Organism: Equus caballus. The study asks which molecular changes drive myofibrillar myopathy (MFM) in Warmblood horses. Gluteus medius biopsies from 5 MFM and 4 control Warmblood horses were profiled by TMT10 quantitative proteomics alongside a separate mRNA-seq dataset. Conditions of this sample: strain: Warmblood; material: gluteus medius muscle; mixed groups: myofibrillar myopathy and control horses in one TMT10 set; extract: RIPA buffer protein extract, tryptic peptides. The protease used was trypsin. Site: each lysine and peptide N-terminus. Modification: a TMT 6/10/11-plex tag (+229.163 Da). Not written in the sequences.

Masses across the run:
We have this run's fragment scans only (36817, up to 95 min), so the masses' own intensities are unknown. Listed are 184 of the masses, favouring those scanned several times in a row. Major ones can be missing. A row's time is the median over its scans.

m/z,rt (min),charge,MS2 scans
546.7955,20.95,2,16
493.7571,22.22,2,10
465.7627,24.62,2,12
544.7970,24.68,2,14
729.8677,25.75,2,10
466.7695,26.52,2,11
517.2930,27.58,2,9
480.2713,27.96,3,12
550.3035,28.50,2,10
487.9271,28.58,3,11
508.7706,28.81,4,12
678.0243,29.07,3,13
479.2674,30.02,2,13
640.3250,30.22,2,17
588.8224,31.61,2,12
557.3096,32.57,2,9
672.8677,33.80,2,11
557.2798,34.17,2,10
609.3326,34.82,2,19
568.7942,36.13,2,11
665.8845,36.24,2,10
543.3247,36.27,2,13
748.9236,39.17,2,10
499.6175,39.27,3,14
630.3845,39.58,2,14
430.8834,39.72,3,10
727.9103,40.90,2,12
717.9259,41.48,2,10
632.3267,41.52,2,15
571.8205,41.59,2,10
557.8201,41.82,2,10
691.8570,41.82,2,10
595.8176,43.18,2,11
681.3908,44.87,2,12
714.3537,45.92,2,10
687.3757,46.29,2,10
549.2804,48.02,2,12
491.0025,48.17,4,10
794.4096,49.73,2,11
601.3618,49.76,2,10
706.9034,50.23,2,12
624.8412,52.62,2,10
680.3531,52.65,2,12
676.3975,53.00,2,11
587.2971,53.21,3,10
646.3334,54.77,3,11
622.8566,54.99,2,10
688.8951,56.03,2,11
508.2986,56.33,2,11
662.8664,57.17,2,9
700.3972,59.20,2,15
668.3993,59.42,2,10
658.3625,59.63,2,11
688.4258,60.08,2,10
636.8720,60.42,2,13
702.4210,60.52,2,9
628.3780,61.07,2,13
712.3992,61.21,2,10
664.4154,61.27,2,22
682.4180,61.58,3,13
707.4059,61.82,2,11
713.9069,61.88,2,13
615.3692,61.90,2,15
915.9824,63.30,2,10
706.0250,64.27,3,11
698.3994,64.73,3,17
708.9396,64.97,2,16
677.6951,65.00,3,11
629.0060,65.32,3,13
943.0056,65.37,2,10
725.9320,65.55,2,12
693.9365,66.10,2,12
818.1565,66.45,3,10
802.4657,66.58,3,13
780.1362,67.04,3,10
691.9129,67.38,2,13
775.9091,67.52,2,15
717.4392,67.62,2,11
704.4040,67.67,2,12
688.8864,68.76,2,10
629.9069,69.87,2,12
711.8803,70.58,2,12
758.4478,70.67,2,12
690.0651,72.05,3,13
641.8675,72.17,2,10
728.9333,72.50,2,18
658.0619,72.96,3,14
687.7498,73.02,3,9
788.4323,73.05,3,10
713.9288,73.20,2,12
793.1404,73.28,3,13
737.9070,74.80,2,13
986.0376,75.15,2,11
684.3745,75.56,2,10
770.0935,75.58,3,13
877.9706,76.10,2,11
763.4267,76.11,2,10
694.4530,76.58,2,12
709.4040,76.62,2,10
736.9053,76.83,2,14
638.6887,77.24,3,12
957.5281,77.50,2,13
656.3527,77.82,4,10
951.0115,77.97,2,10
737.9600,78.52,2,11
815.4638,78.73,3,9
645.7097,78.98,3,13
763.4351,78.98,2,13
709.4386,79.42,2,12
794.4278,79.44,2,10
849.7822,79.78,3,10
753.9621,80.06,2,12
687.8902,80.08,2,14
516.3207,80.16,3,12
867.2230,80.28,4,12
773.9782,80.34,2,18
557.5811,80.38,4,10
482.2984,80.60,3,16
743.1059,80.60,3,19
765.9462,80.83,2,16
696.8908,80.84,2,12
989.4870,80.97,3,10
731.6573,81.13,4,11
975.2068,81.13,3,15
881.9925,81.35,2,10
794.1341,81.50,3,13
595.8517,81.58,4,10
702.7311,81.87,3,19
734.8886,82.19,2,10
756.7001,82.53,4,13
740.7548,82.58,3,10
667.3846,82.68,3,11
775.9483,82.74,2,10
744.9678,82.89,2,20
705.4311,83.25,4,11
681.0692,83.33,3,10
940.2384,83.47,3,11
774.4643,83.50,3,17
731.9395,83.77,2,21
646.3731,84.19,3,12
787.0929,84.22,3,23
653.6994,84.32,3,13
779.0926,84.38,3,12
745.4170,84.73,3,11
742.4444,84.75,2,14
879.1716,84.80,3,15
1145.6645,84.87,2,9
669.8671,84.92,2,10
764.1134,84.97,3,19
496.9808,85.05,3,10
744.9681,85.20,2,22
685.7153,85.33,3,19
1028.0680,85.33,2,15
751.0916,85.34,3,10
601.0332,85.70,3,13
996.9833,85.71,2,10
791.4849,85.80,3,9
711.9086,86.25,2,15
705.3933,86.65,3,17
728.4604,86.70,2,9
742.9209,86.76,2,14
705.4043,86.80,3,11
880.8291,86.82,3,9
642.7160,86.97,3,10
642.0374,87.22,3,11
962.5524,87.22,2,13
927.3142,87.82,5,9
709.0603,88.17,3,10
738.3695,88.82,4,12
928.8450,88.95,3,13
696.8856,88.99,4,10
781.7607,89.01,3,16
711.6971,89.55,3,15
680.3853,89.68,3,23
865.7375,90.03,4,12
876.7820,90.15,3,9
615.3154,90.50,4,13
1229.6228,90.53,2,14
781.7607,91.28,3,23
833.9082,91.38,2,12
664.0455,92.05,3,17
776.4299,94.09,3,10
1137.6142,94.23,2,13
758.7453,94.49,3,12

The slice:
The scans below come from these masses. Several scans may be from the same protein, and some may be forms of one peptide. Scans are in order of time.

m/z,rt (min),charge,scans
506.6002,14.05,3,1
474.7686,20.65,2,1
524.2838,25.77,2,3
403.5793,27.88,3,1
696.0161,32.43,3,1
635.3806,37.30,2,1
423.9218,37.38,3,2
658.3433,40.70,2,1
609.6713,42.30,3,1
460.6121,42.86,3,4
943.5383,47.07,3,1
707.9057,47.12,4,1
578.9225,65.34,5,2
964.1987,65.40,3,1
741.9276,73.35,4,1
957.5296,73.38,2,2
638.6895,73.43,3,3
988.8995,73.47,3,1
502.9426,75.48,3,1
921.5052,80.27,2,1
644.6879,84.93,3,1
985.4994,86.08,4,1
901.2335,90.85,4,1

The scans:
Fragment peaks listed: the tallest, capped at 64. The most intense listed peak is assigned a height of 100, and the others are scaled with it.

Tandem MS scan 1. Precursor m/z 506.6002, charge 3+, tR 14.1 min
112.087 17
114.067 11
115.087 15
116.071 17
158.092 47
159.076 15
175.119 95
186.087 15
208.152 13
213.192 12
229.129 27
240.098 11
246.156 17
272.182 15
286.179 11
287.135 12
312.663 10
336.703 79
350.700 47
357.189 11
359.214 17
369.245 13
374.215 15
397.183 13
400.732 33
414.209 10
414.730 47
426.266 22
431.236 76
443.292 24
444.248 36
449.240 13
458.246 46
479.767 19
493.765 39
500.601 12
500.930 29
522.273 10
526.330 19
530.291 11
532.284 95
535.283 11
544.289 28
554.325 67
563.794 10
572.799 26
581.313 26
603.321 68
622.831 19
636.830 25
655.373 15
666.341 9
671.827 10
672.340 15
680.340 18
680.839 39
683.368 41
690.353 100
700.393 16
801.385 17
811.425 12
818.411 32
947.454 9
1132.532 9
Rank 1: RGQEQSATGQAR, probability 0.99
From: Supervillin (SVIL, A0A3Q2H421)
Marked peaks:
imm R-NH3: 112.09
y1-NH3: 158.09
int(SA): 159.08
y1: 175.12
int(GQ): 186.09
y2-NH3: 229.13
y2: 246.16
b3^2+: 286.18
int(QSA): 287.14
b4^2+: 350.70
y3-NH3: 357.19
y3: 374.22
y4-NH3: 414.21
b5^2+: 414.73
b2-NH3: 426.27
y4: 431.24
b2: 443.29
b6-H2O^2+: 449.24
b6^2+: 458.25
b7^2+: 493.77
precursor-H2O^3+: 500.60
precursor-NH3^3+: 500.93
y5: 532.28
b8-H2O^2+: 535.28
b8^2+: 544.29
b3-NH3: 554.33
b9-H2O^2+: 563.79
b9^2+: 572.80
y6: 603.32
b10^2+: 636.83
b4-NH3: 683.37
y7: 690.35
b4: 700.39
y8-NH3: 801.39
b5-NH3: 811.43
y8: 818.41
y9: 947.45
y11: 1132.53

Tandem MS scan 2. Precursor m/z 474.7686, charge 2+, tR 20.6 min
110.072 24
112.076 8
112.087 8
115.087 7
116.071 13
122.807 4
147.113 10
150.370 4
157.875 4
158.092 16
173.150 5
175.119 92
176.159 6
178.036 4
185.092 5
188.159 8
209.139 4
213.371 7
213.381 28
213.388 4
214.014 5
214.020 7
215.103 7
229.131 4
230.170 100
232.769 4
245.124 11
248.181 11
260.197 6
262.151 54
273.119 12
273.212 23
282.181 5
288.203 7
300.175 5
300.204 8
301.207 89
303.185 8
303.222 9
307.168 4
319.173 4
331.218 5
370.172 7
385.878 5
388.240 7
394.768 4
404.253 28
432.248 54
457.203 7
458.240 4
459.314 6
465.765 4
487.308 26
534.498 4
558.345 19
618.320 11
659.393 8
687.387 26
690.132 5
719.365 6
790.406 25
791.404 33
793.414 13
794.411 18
Rank 1: TGVAESR, probability 0.99
From: Supervillin (SVIL, A0A3Q2H421)
Marked peaks:
imm R-NH3: 112.09
y1-NH3: 158.09
y1: 175.12
tag ion: 230.17
y2-NH3: 245.12
y2: 262.15
a1: 303.22
b1: 331.22
b2: 388.24
a3: 459.31
precursor-H2O^2+: 465.77
b3: 487.31
b4: 558.35
y6: 618.32
a5: 659.39
b5: 687.39

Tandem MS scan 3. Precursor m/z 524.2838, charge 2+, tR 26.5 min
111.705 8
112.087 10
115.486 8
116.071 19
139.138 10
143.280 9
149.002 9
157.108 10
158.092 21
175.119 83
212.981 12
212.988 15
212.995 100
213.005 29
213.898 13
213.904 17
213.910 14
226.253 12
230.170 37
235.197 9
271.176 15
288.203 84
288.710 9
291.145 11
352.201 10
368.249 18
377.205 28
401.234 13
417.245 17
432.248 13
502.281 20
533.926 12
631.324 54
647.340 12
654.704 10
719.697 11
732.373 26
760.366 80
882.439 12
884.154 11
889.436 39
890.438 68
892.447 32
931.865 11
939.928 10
Rank 1: GNTEELR, probability 0.99
From: Sarcoglycan alpha (SGCA, F6ZS51)
Marked peaks:
imm R-NH3: 112.09
y1-H2O: 157.11
y1-NH3: 158.09
y1: 175.12
tag ion: 230.17
y2-NH3: 271.18
y2: 288.20
b2: 401.23
y3: 417.25
b3: 502.28
b4: 631.32
y5: 647.34
a5: 732.37
b5: 760.37

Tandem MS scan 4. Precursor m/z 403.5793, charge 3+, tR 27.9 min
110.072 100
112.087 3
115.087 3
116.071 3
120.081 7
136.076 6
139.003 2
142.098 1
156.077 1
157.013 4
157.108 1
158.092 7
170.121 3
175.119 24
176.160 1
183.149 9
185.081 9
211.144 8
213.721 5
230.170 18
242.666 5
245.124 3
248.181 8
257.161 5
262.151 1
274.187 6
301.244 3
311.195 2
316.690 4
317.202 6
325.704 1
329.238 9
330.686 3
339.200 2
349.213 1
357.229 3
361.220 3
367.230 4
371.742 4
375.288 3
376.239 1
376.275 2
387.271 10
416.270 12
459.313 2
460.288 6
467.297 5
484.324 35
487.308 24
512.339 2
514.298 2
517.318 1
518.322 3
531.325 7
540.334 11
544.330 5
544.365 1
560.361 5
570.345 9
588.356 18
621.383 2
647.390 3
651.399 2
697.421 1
Rank 1: SVATHPIVR, probability 0.99
From: Supervillin (SVIL, A0A3Q2H421)
Marked peaks:
imm H: 110.07
imm R-NH3: 112.09
y1-H2O: 157.11
y1-NH3: 158.09
y1: 175.12
int(PI-CO): 183.15
int(PI): 211.14
tag ion: 230.17
y4^2+: 242.67
y2-NH3: 257.16
y2: 274.19
y5^2+: 311.20
b1: 317.20
y3: 387.27
b2: 416.27
a3: 459.31
y4-NH3: 467.30
y4: 484.32
b3: 487.31
a4: 560.36
b4-H2O: 570.35
b4: 588.36
y5: 621.38
Probable second peptide in the scan: VPNHAVVSR, 3+, precursor 403.24. Ions: y2 262.15, y3 361.22, y4 460.29, y5 531.33, b3 540.33

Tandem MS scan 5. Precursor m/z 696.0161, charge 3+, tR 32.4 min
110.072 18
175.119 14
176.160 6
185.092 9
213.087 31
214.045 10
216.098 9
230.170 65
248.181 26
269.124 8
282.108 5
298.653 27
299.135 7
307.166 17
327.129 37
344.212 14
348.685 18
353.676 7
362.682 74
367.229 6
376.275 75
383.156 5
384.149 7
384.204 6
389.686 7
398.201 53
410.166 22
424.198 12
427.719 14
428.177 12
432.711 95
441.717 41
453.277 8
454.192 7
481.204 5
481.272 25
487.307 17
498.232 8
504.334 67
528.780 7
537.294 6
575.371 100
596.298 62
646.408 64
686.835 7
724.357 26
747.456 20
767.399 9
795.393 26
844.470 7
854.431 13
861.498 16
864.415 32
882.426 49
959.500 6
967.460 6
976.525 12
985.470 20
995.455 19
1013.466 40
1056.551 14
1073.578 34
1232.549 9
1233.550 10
Rank 1: NHDQASMPDNTAAQK, probability 0.99
From: Myosin heavy chain 14 (MYH14, A0A9L0STC4)
Marked peaks:
imm H: 110.07
int(PD-CO): 185.09
int(PD): 213.09
int(NT): 216.10
tag ion: 230.17
b3^2+: 298.65
int(PDN): 327.13
b1: 344.21
b4-H2O^2+: 353.68
b4^2+: 362.68
y1: 376.28
b5-NH3^2+: 389.69
b5^2+: 398.20
int(PDNT): 428.18
b6-H2O^2+: 432.71
b6^2+: 441.72
a2: 453.28
b2: 481.27
y2-NH3: 487.31
b7-H2O^2+: 498.23
y2: 504.33
y8-NH3^2+: 528.78
y8^2+: 537.29
y3: 575.37
b3: 596.30
y4: 646.41
b4: 724.36
y5: 747.46
a5: 767.40
b5: 795.39
y6-NH3: 844.47
a6: 854.43
y6: 861.50
b6-H2O: 864.42
b6: 882.43
y7-NH3: 959.50
y7: 976.53
a7: 985.47
b7-H2O: 995.46
b7: 1013.47
y8-NH3: 1056.55
y8: 1073.58

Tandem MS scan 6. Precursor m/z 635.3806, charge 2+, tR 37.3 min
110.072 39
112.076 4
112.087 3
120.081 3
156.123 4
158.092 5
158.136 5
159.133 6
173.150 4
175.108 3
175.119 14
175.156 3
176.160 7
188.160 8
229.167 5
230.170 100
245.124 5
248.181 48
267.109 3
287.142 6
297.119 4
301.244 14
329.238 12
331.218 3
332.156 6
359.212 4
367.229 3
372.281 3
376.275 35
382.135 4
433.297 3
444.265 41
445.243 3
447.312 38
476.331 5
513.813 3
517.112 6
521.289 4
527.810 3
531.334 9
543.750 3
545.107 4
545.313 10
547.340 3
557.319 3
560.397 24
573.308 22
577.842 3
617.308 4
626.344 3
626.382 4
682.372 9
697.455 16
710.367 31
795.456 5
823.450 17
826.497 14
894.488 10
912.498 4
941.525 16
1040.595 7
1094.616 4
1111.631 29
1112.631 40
Rank 1: VDEHLAK, probability 0.99
From: Annexin (ANXA3, A0A9L0RNG0)
Marked peaks:
imm H: 110.07
tag ion: 230.17
int(EH): 267.11
a1: 301.24
b1: 329.24
y1: 376.28
int(DEH): 382.14
b2: 444.27
y2: 447.31
a3: 545.31
y3: 560.40
b3: 573.31
precursor-H2O^2+: 626.38
a4: 682.37
y4: 697.46
b4: 710.37
a5: 795.46
b5: 823.45
y5: 826.50
b6: 894.49
y6: 941.53

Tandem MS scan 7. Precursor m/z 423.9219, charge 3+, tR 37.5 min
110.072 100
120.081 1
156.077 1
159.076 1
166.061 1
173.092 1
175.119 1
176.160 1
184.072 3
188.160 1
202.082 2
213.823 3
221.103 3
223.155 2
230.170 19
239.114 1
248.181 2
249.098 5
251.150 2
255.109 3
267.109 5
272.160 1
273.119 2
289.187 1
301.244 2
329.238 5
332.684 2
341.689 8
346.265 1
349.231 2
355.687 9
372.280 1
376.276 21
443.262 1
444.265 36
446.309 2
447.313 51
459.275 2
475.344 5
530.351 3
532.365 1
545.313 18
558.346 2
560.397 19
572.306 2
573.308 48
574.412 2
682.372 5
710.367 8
The same neutral mass as scan 6, at another charge and at about the same time. Shared peaks include that scan's b1, b2, b3, b4, y1, y2 and y3.
Rank 1: VDEHLAK, probability 0.99
From: Annexin (ANXA3, A0A9L0RNG0)
Marked peaks:
imm H: 110.07
int(HL-CO): 223.16
tag ion: 230.17
int(EH-CO): 239.11
int(EH-H2O): 249.10
int(HL): 251.15
int(EH): 267.11
a1: 301.24
b1: 329.24
y4^2+: 349.23
b4^2+: 355.69
y1: 376.28
b2: 444.27
y2: 447.31
a3: 545.31
y3: 560.40
b3: 573.31
a4: 682.37
b4: 710.37

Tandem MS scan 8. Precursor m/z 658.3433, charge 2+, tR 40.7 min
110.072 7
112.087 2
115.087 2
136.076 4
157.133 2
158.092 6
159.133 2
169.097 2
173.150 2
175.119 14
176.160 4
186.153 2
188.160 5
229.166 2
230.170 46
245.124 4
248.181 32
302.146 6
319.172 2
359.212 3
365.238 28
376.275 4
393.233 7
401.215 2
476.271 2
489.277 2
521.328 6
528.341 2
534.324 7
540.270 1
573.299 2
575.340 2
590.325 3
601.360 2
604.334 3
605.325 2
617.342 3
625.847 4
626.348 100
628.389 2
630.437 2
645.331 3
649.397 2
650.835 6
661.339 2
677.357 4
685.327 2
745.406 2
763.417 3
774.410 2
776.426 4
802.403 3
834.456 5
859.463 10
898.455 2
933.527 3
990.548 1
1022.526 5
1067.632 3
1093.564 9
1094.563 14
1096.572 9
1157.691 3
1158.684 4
Rank 1: YM[Oxidation]VSTAVGSR, probability 0.99
From: Supervillin (SVIL, A0A3Q2H421)
Marked peaks:
imm R-NH3: 112.09
imm Y: 136.08
y1-NH3: 158.09
y1: 175.12
tag ion: 230.17
y2-NH3: 245.12
y3-NH3: 302.15
y3: 319.17
a1: 365.24
b1: 393.23
y4-NH3: 401.22
b2-CH4SO: 476.27
y5: 489.28
b2: 540.27
y6-NH3: 573.30
b3-CH4SO: 575.34
y6: 590.33
precursor-CH4SO^2+: 626.35
y7: 677.36
b5-CH4SO: 763.42
y8: 776.43
b6-CH4SO: 834.46
y9-CH4SO: 859.46
b6: 898.46
b7-CH4SO: 933.53
b8-CH4SO: 990.55

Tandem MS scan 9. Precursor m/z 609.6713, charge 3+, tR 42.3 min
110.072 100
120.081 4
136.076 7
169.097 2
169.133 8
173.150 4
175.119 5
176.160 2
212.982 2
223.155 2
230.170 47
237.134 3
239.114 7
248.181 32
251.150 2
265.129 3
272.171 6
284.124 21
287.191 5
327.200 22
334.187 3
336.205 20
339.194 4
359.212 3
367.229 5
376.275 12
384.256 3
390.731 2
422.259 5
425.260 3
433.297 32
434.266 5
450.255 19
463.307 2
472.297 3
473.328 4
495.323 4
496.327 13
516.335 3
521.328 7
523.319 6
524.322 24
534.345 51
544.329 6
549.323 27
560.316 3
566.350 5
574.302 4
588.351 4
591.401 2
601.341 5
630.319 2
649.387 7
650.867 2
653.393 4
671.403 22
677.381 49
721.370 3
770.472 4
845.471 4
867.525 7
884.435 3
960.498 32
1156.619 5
Rank 1: GYVQPADPVHTGK, probability 0.99
From: Supervillin (SVIL, A0A3Q2H421)
Marked peaks:
imm H: 110.07
imm Y: 136.08
int(PA): 169.10
tag ion: 230.17
int(VH): 237.13
int(HT): 239.11
int(PAD): 284.12
b1: 287.19
y4-H2O^2+: 327.20
int(PVH): 334.19
y4^2+: 336.21
y1: 376.28
a2: 422.26
y6-H2O^2+: 425.26
y2: 433.30
y6^2+: 434.27
b2: 450.26
y3-H2O: 516.34
a3: 521.33
y3: 534.35
b3: 549.32
a4: 649.39
y4-H2O: 653.39
y4: 671.40
b4: 677.38
y5: 770.47
b6: 845.47
y6: 867.53
b7: 960.50
b9: 1156.62

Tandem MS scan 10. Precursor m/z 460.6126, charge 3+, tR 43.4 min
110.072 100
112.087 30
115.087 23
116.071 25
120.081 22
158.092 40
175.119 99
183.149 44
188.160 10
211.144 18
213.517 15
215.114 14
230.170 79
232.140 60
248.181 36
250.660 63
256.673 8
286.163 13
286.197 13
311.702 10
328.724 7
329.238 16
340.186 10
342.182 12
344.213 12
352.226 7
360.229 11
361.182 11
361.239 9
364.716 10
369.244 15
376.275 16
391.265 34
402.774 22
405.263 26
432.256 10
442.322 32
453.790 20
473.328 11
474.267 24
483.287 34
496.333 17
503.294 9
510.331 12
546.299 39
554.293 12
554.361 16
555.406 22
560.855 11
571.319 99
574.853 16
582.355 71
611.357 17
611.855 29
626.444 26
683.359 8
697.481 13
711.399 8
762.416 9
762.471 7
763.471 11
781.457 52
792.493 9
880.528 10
Rank 1: GGRVPLPIEGR, probability 0.99
From: Sarcoglycan alpha (SGCA, F6ZS51)
Marked peaks:
imm R-NH3: 112.09
y1-NH3: 158.09
y1: 175.12
int(PL-CO): 183.15
int(PL): 211.14
y2-NH3: 215.11
tag ion: 230.17
y2: 232.14
b3^2+: 250.66
y5^2+: 286.16
int(PIE): 340.19
b2: 344.21
y3: 361.18
b6^2+: 405.26
y8-NH3^2+: 432.26
b7^2+: 453.79
y4: 474.27
b3-NH3: 483.29
b8^2+: 510.33
y5-NH3: 554.29
y5: 571.32
b9^2+: 574.85
b4-NH3: 582.36
y7: 781.46
b6-NH3: 792.49
y8: 880.53
Probable second peptide in the scan: VLIAAHGNSLR, 3+, precursor 460.61. Ions: b2 442.32, y5 546.30, b3 555.41, b4 626.44, y6 683.36, b5 697.48

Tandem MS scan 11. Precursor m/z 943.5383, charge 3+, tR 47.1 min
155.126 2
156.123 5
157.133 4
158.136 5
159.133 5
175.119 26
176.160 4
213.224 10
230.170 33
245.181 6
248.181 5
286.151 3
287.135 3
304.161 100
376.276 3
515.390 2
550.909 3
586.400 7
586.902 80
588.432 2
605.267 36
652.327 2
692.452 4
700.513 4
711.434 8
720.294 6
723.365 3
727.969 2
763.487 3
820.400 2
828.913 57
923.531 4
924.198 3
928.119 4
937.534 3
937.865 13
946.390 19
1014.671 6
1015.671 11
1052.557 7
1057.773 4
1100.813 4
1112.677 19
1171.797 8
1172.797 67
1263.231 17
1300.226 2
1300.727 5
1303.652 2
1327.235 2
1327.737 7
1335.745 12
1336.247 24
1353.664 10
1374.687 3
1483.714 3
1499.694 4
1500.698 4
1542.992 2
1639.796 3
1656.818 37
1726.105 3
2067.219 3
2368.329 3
Rank 1: KIKDPNAAKPEDWDER, probability 0.99
From: Calreticulin (A0A9L0RBQ7)
Marked peaks:
y1: 175.12
tag ion: 230.17
y2-H2O: 286.15
y2-NH3: 287.14
y2: 304.16
b4^2+: 586.90
y4: 605.27
y8^2+: 652.33
b6^2+: 692.45
b2: 700.51
int(PNAAK): 711.43
y5: 720.29
y10^2+: 723.37
b7^2+: 727.97
b8^2+: 763.49
y12-NH3^2+: 820.40
y12^2+: 828.91
precursor-H2O^3+: 937.53
precursor-NH3^3+: 937.87
y7: 946.39
b3: 1057.77
b12^2+: 1112.68
b4: 1172.80
b14^2+: 1263.23
y8: 1303.65
y9: 1374.69
y12-NH3: 1639.80
y12: 1656.82

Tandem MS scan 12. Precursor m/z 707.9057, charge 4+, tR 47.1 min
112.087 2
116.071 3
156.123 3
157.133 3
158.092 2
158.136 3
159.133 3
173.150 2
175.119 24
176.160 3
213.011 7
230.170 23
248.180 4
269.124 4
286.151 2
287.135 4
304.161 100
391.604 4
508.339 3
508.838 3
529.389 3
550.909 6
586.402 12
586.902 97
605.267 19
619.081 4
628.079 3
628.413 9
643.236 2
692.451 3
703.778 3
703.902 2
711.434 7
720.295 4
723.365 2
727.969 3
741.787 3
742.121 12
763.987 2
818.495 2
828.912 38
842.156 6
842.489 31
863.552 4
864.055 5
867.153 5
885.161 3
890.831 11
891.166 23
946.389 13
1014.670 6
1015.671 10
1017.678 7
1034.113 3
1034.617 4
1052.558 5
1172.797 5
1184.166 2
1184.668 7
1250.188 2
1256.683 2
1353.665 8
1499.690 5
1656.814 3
Same neutral mass as scan 11, at another charge and at about the same time. The peaks in common include that scan's y1, y2, y4, y5, y7, y10^2+, y12 and y12^2+.
Rank 1: KIKDPNAAKPEDWDER, probability 0.99
From: Calreticulin (A0A9L0RBQ7)
Marked peaks:
imm R-NH3: 112.09
y1-NH3: 158.09
y1: 175.12
tag ion: 230.17
y2-H2O: 286.15
y2-NH3: 287.14
y2: 304.16
b4^3+: 391.60
b3^2+: 529.39
b4^2+: 586.90
y4: 605.27
b9^3+: 628.41
int(PEDWD): 643.24
b6^2+: 692.45
b11^3+: 703.78
int(PNAAK): 711.43
y5: 720.30
y10^2+: 723.37
b7^2+: 727.97
b12^3+: 742.12
y12^2+: 828.91
b14^3+: 842.49
y7: 946.39
b4: 1172.80
y12: 1656.81

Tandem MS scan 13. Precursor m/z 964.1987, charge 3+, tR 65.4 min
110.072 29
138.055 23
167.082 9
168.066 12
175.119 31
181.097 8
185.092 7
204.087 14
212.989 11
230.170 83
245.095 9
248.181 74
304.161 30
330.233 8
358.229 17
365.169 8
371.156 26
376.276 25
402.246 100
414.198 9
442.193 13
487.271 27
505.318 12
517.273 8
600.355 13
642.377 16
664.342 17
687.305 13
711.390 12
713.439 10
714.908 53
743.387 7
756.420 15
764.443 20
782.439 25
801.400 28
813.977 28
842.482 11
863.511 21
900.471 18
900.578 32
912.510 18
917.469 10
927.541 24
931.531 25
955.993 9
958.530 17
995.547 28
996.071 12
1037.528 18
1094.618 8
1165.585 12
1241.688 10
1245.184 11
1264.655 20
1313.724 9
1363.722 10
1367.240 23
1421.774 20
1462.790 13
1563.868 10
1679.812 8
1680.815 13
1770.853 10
Rank 1: QEILENKDVVVQHVHFDGLGR, probability 0.99
From: Sorting and assembly machinery component 50 homolog (SAMM50, F6WBL7)
Marked peaks:
imm H: 110.07
y1: 175.12
tag ion: 230.17
a1: 330.23
b1: 358.23
y4: 402.25
b2: 487.27
y5: 517.27
b3: 600.36
y6: 664.34
b4: 713.44
b8^2+: 714.91
b9^2+: 764.44
y7: 801.40
b10^2+: 813.98
b5: 842.48
b11^2+: 863.51
y8: 900.47
b12^2+: 927.54
precursor-NH3^3+: 958.53
b13^2+: 996.07
y9: 1037.53
y10: 1165.59
b17^2+: 1245.18
y11: 1264.66
y12: 1363.72
y13: 1462.79

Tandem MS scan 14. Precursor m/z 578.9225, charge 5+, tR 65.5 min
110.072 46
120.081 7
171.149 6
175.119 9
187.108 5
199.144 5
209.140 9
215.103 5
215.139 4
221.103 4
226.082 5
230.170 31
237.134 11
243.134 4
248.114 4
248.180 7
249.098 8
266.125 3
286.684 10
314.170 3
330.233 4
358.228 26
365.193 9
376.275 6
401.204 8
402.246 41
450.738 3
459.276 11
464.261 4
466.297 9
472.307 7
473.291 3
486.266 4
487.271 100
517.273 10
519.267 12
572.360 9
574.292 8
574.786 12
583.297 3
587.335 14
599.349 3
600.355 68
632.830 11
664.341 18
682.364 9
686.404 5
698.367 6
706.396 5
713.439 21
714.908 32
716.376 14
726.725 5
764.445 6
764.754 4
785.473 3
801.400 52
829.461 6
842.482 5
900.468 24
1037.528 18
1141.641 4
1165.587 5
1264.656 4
Same neutral mass as scan 13, at another charge and at about the same time. The peaks in common include scan 13's y4, y5, y6, y7, y8, y9, y10 and y11.
Rank 1: QEILENKDVVVQHVHFDGLGR, probability 0.99
From: Sorting and assembly machinery component 50 homolog (SAMM50, F6WBL7)
Marked peaks:
imm H: 110.07
imm F: 120.08
int(VV-CO): 171.15
y1: 175.12
int(DV-CO): 187.11
int(VV): 199.14
int(HV-CO): 209.14
int(DV): 215.10
int(EI-CO): 215.14
tag ion: 230.17
int(HV): 237.13
int(EI): 243.13
int(QH): 266.13
int(DVV): 314.17
a1: 330.23
b1: 358.23
int(VQH): 365.19
y7^2+: 401.20
y4: 402.25
y8^2+: 450.74
a2: 459.28
int(VVQH): 464.26
int(NK): 472.31
int(KD): 473.29
b2: 487.27
y5: 517.27
y9^2+: 519.27
a3: 572.36
y10-H2O^2+: 574.29
y10-NH3^2+: 574.79
y10^2+: 583.30
int(NKD): 587.34
b3: 600.36
y11^2+: 632.83
y6: 664.34
y12^2+: 682.36
int(NKDV): 686.40
b8-NH3^2+: 706.40
b4: 713.44
b8^2+: 714.91
int(ENKD): 716.38
y17^3+: 726.73
b9^2+: 764.45
y7: 801.40
b5: 842.48
y8: 900.47
y9: 1037.53
y10: 1165.59
y11: 1264.66

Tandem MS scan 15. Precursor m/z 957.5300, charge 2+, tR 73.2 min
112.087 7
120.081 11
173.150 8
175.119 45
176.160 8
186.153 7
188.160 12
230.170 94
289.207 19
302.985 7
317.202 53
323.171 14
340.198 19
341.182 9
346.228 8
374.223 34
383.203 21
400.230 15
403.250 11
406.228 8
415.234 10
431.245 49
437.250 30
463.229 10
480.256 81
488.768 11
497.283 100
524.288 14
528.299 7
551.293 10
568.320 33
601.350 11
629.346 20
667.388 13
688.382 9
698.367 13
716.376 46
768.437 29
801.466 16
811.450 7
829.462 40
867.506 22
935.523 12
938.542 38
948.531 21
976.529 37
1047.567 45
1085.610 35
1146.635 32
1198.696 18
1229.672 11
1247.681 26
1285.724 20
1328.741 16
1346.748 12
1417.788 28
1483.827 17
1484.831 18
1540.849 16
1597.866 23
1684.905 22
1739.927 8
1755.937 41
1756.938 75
Rank 1: SGGPTSLFAVTVAPPGAR, probability 0.99
From: Heterogeneous nuclear ribonucleoprotein U (HNRNPU, A0A9L0RMH2)
Marked peaks:
imm R-NH3: 112.09
imm F: 120.08
y1: 175.12
tag ion: 230.17
a1: 289.21
b1: 317.20
int(APPG): 323.17
a2: 346.23
b2: 374.22
y4-NH3: 383.20
y4: 400.23
a3: 403.25
b3: 431.25
y5-NH3: 480.26
y5: 497.28
b4: 528.30
y6-NH3: 551.29
y6: 568.32
a5: 601.35
b5: 629.35
y7: 667.39
a6: 688.38
b6-H2O: 698.37
b6: 716.38
y8: 768.44
a7: 801.47
b7-H2O: 811.45
b7: 829.46
y9: 867.51
y10: 938.54
precursor-H2O^2+: 948.53
b8: 976.53
b9: 1047.57
y11: 1085.61
b10: 1146.64
y12: 1198.70
b11-H2O: 1229.67
b11: 1247.68
y13: 1285.72
b12-H2O: 1328.74
b12: 1346.75
b13: 1417.79
y15: 1483.83
y15 isotope: 1484.83
y16: 1540.85
y17: 1597.87

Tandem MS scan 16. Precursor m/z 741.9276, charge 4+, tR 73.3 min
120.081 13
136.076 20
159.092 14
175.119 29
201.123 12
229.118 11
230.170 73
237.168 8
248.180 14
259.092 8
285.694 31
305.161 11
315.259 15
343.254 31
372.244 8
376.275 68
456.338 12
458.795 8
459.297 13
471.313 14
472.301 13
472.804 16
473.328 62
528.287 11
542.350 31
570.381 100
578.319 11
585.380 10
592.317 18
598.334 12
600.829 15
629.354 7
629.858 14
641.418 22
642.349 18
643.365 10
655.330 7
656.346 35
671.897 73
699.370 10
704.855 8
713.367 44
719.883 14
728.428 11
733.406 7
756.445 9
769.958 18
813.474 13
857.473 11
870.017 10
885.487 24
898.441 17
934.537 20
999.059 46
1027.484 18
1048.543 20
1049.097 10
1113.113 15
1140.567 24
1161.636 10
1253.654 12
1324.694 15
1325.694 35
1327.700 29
Rank 1: AAVAWEAGKPVSIEEVEVAPPK, probability 0.99
From: Alcohol dehydrogenase class-3 (ADH5, P19854)
Marked peaks:
imm W: 159.09
int(SI): 201.12
int(EV): 229.12
tag ion: 230.17
y2^2+: 237.17
int(EE): 259.09
y3^2+: 285.69
b2: 372.24
y1: 376.28
b3: 471.31
y2: 473.33
b4: 542.35
y3: 570.38
y4: 641.42
int(PVSIEE): 655.33
b9^2+: 671.90
b5: 728.43
b11^2+: 769.96
b12^2+: 813.47
b6: 857.47
b13^2+: 870.02
b14^2+: 934.54
b15^2+: 999.06
b17^2+: 1113.11
Probable second peptide in the scan: LIEGNEYIFR, 2+, precursor 741.91. Ions: y1 175.12, b2 456.34, b3 585.38, y4 598.33, b5 756.45, b6 885.49, y7 898.44, y8 1027.48, b7 1048.54, y9 1140.57, b8 1161.64

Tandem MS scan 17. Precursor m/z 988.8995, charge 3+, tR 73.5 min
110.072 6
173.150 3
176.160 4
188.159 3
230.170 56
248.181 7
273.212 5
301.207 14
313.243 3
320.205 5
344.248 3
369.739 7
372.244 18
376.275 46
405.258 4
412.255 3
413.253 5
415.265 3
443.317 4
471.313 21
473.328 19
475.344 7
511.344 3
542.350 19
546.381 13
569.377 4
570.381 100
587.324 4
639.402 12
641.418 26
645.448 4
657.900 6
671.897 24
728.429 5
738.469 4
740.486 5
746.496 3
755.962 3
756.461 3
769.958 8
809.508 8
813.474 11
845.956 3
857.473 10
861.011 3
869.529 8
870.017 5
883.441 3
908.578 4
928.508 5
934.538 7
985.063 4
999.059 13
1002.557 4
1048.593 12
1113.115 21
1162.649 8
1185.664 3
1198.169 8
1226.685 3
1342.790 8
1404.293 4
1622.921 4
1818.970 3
The same neutral mass as scan 16, at another charge and at about the same time. Shared peaks include that scan's b13^2+, b14^2+, b15^2+, b17^2+, y1, y2, y3 and y4.
Rank 1: AAVAWEAGKPVSIEEVEVAPPK, probability 0.99
From: Alcohol dehydrogenase class-3 (ADH5, P19854)
Marked peaks:
tag ion: 230.17
a1: 273.21
b1: 301.21
a2: 344.25
b2: 372.24
y1: 376.28
a3: 443.32
b3: 471.31
y2: 473.33
b4: 542.35
y3: 570.38
y4: 641.42
b9^2+: 671.90
b5: 728.43
y5: 740.49
b11^2+: 769.96
b12^2+: 813.47
b6: 857.47
b13-H2O^2+: 861.01
y6: 869.53
b13^2+: 870.02
b7: 928.51
b14^2+: 934.54
b15^2+: 999.06
b16^2+: 1048.59
b17^2+: 1113.12
b18^2+: 1162.65
b19^2+: 1198.17
y9: 1226.69
b9: 1342.79
y13: 1622.92

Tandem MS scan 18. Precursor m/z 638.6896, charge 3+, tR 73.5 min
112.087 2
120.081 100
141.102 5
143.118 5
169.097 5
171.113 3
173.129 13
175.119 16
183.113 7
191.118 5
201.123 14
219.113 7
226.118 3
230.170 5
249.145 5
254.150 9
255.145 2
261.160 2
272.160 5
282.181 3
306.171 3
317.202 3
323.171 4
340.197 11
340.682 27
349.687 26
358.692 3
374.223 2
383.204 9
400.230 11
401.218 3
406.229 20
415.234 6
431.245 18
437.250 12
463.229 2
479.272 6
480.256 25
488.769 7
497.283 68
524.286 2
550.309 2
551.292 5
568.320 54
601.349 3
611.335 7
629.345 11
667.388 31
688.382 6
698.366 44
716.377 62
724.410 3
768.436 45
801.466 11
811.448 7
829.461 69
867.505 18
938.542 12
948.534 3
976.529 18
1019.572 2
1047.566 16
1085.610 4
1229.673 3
The same neutral mass as scan 15, at another charge and at about the same time. Recurring here: that scan's y4, y5, y6, y7, y8, y9, y10 and y11.
Rank 1: SGGPTSLFAVTVAPPGAR, probability 0.99
From: Heterogeneous nuclear ribonucleoprotein U (HNRNPU, A0A9L0RMH2)
Marked peaks:
imm R-NH3: 112.09
imm F: 120.08
int(AP-CO): 141.10
int(AV-CO): 143.12
int(AP): 169.10
int(AV): 171.11
int(SL-CO): 173.13
y1: 175.12
int(SL-H2O): 183.11
int(FA-CO): 191.12
int(SL): 201.12
int(FA): 219.11
int(PGA): 226.12
tag ion: 230.17
y5^2+: 249.15
int(AVT-H2O): 254.15
int(LF): 261.16
int(AVT): 272.16
b1: 317.20
int(APPG): 323.17
b2: 374.22
y4-NH3: 383.20
y4: 400.23
b3: 431.25
y5-NH3: 480.26
y5: 497.28
y6-NH3: 551.29
y6: 568.32
a5: 601.35
b5-H2O: 611.34
b5: 629.35
y7: 667.39
a6: 688.38
b6-H2O: 698.37
b6: 716.38
y8: 768.44
a7: 801.47
b7-H2O: 811.45
b7: 829.46
y9: 867.51
y10: 938.54
a8: 948.53
b8: 976.53
a9: 1019.57
b9: 1047.57
y11: 1085.61
b11-H2O: 1229.67

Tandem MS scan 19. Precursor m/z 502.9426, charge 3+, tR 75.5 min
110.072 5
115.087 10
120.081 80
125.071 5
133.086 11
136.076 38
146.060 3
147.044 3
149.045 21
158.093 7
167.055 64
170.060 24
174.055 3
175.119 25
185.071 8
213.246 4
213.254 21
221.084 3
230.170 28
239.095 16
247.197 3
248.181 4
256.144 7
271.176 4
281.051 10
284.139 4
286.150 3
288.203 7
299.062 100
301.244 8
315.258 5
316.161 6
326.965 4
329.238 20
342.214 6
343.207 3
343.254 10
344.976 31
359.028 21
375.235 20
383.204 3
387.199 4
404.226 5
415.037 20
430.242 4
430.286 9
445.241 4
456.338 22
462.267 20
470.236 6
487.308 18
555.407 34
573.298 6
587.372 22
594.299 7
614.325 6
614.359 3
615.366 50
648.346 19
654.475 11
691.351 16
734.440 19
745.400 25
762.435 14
Rank 1: VTGQFPWSSLR, probability 0.99
From: Sorting and assembly machinery component 50 homolog (SAMM50, F6WBL7)
Marked peaks:
imm F: 120.08
y1-NH3: 158.09
y1: 175.12
tag ion: 230.17
y2-NH3: 271.18
y2: 288.20
a1: 301.24
y5-NH3^2+: 316.16
b1: 329.24
y3: 375.24
b2: 430.29
y4-NH3: 445.24
y4: 462.27
b3: 487.31
a4: 587.37
b4: 615.37
y5: 648.35
a5: 734.44
y6: 745.40
b5: 762.44

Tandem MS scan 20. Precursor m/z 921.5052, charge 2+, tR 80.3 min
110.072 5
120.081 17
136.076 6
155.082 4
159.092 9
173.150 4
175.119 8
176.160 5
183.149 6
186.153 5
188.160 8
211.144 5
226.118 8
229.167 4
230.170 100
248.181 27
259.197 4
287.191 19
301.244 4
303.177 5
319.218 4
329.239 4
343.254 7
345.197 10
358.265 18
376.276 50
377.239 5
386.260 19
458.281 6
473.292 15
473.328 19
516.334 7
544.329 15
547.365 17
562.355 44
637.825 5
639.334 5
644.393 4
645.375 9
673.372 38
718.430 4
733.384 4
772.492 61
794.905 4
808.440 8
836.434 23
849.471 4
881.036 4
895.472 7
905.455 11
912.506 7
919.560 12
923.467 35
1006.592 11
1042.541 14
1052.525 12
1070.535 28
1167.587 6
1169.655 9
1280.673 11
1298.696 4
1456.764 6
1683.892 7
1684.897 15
Rank 1: GVSAEYSFPIWK, probability 0.99
From: Sorting and assembly machinery component 50 homolog (SAMM50, F6WBL7)
Marked peaks:
imm F: 120.08
imm Y: 136.08
imm W: 159.09
int(PI-CO): 183.15
int(PI): 211.14
tag ion: 230.17
a1: 259.20
b1: 287.19
a2: 358.27
y1: 376.28
b2: 386.26
b3: 473.29
a4: 516.33
b4: 544.33
y2: 562.36
a5: 645.38
b5: 673.37
y4: 772.49
a6: 808.44
b6: 836.43
a7: 895.47
b7-H2O: 905.46
precursor-H2O^2+: 912.51
y5: 919.56
b7: 923.47
y6: 1006.59
a8: 1042.54
b8-H2O: 1052.53
b8: 1070.54
b9: 1167.59
y7: 1169.66
b10: 1280.67
y8: 1298.70
y10: 1456.76

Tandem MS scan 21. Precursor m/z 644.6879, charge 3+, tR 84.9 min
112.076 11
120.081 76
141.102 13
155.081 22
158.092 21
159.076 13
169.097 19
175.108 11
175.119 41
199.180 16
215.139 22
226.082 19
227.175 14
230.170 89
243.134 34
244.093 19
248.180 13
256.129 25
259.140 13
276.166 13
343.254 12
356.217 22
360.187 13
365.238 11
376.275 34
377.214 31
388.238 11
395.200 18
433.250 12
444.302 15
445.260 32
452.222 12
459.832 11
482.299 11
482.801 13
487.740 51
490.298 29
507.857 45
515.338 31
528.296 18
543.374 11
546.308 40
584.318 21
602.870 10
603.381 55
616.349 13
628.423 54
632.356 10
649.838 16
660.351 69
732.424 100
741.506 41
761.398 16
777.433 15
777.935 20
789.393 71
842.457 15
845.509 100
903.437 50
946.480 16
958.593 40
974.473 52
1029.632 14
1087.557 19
Rank 1: GTGTNENALIEILTTR, probability 0.99
From: Annexin (ANXA3, A0A9L0RNG0)
Marked peaks:
y1-NH3: 158.09
int(TG): 159.08
y1: 175.12
int(LI-CO): 199.18
int(LT): 215.14
int(NE-H2O): 226.08
int(LI): 227.18
tag ion: 230.17
int(IE): 243.13
int(NE): 244.09
y2-NH3: 259.14
y2: 276.17
int(LIE): 356.22
y3-NH3: 360.19
y3: 377.21
b2: 388.24
b3: 445.26
y4: 490.30
b4-H2O: 528.30
b4: 546.31
y5: 603.38
a5: 632.36
b5: 660.35
y6: 732.42
a6: 761.40
b6: 789.39
y7: 845.51
b7: 903.44
a8: 946.48
y8: 958.59
b8: 974.47
y9: 1029.63
b9: 1087.56

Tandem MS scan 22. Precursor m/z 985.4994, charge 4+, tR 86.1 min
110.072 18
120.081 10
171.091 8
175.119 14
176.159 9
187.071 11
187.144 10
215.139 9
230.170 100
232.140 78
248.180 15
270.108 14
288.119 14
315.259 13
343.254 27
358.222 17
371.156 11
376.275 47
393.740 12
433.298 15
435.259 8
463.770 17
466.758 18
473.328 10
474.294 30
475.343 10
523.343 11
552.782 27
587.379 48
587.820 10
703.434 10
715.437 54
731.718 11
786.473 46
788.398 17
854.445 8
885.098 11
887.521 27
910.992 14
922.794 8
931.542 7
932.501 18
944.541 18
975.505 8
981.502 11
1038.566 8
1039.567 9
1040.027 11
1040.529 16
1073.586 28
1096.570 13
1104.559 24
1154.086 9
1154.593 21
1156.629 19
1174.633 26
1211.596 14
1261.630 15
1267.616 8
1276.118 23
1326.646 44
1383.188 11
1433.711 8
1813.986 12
Rank 1: IMLQATGETITEDDIEELMKDGDKNNDGR, probability 0.99
From: Troponin C, slow skeletal and cardiac muscles (TNNC1, F7C8Y6)
Marked peaks:
y1: 175.12
int(GE): 187.07
int(TI-CO): 187.14
int(TI): 215.14
tag ion: 230.17
y2: 232.14
int(TGE-H2O): 270.11
int(TGE): 288.12
a1: 315.26
b1: 343.25
y6^2+: 466.76
b2: 474.29
y8^2+: 552.78
b3: 587.38
b4: 715.44
b5: 786.47
y11^2+: 854.45
b6: 887.52
y12^2+: 910.99
b7: 944.54
y13^2+: 975.51
y14^2+: 1040.03
y14^2+ isotope: 1040.53
b8: 1073.59
y15^2+: 1096.57
y8: 1104.56
y16^2+: 1154.09
y16^2+ isotope: 1154.59
b9-H2O: 1156.63
b9: 1174.63
y17^2+: 1211.60
y18-NH3^2+: 1267.62
y18^2+: 1276.12
y19^2+: 1326.65
y20^2+: 1383.19
y21^2+: 1433.71

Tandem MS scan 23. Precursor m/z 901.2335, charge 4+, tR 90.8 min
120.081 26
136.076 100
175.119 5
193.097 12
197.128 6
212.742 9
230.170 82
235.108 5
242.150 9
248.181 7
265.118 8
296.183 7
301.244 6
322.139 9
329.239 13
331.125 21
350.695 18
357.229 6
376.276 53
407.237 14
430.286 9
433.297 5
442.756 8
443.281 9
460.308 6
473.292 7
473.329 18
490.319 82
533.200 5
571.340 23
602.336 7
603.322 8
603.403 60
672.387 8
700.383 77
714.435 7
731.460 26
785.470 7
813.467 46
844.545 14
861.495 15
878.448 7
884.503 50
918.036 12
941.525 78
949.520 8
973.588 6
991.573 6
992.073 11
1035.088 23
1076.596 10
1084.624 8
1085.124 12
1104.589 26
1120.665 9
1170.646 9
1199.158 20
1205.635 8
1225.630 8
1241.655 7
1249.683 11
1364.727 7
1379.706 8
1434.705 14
Rank 1: VNQELAGYTGGDVSFIKEDFELQLNK, probability 0.99
From: Sorting and assembly machinery component 50 homolog (SAMM50, F6WBL7)
Marked peaks:
imm F: 120.08
imm Y: 136.08
tag ion: 230.17
int(SF): 235.11
int(LQ): 242.15
int(YT): 265.12
a1: 301.24
int(GYT): 322.14
b1: 329.24
int(TGGD): 331.13
y1: 376.28
b2: 443.28
y2-NH3: 473.29
y2: 490.32
b3: 571.34
int(KED): 602.34
y3: 603.40
a4: 672.39
b4: 700.38
y4-NH3: 714.44
y4: 731.46
a5: 785.47
b5: 813.47
y5: 844.55
y10^2+: 861.50
b6: 884.50
y11^2+: 918.04
b7: 941.53
y6: 973.59
y12^2+: 991.57
y12^2+ isotope: 992.07
y13^2+: 1035.09
a8: 1076.60
y14^2+: 1084.62
y14^2+ isotope: 1085.12
b8: 1104.59
y7: 1120.67
y16^2+: 1170.65
y17^2+: 1199.16
b9: 1205.64
b19^2+: 1241.66
y18^2+: 1249.68
y9: 1364.73
b21^2+: 1379.71
b12: 1434.71

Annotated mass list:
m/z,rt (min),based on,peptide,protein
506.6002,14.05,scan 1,RGQEQSATGQAR,SVIL
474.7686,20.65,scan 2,TGVAESR,SVIL
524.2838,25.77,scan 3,GNTEELR,SGCA
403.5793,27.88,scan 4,SVATHPIVR,SVIL
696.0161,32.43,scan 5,NHDQASMPDNTAAQK,MYH14
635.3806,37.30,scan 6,VDEHLAK,ANXA3
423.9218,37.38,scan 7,VDEHLAK,ANXA3
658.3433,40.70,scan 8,YM[Oxidation]VSTAVGSR,SVIL
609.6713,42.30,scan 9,GYVQPADPVHTGK,SVIL
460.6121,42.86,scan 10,GGRVPLPIEGR,SGCA
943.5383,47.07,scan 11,KIKDPNAAKPEDWDER,Calreticulin (A0A9L0RBQ7)
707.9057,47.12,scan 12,KIKDPNAAKPEDWDER,Calreticulin (A0A9L0RBQ7)
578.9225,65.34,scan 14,QEILENKDVVVQHVHFDGLGR,SAMM50
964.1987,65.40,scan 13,QEILENKDVVVQHVHFDGLGR,SAMM50
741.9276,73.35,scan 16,AAVAWEAGKPVSIEEVEVAPPK,ADH5
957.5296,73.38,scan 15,SGGPTSLFAVTVAPPGAR,HNRNPU
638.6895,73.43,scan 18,SGGPTSLFAVTVAPPGAR,HNRNPU
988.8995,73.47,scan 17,AAVAWEAGKPVSIEEVEVAPPK,ADH5
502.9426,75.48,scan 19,VTGQFPWSSLR,SAMM50
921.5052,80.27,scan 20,GVSAEYSFPIWK,SAMM50
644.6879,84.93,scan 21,GTGTNENALIEILTTR,ANXA3
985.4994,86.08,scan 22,IMLQATGETITEDDIEELMKDGDKNNDGR,TNNC1
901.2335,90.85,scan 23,VNQELAGYTGGDVSFIKEDFELQLNK,SAMM50

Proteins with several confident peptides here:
- Scans 1, 2, 4, 8 and 9: 5 peptides of Supervillin (SVIL, A0A3Q2H421). These scans cover residues 177-183, 207-218, 367-379, 747-755 and 1835-1844 of its 2262 residues.
- Scans 3 and 10: 2 peptides of Sarcoglycan alpha (SGCA, F6ZS51). These scans cover residues 182-192 and 371-377 of its 419 residues.
- Scans 6, 7 and 21: 2 peptides of Annexin (ANXA3, A0A9L0RNG0). These scans cover residues 105-120 and 170-176 of its 333 residues.
- Scans 13, 14, 19, 20 and 23: 4 peptides of Sorting and assembly machinery component 50 homolog (SAMM50, F6WBL7). These scans cover residues 37-57, 195-205, 210-221 and 281-306 of its 495 residues.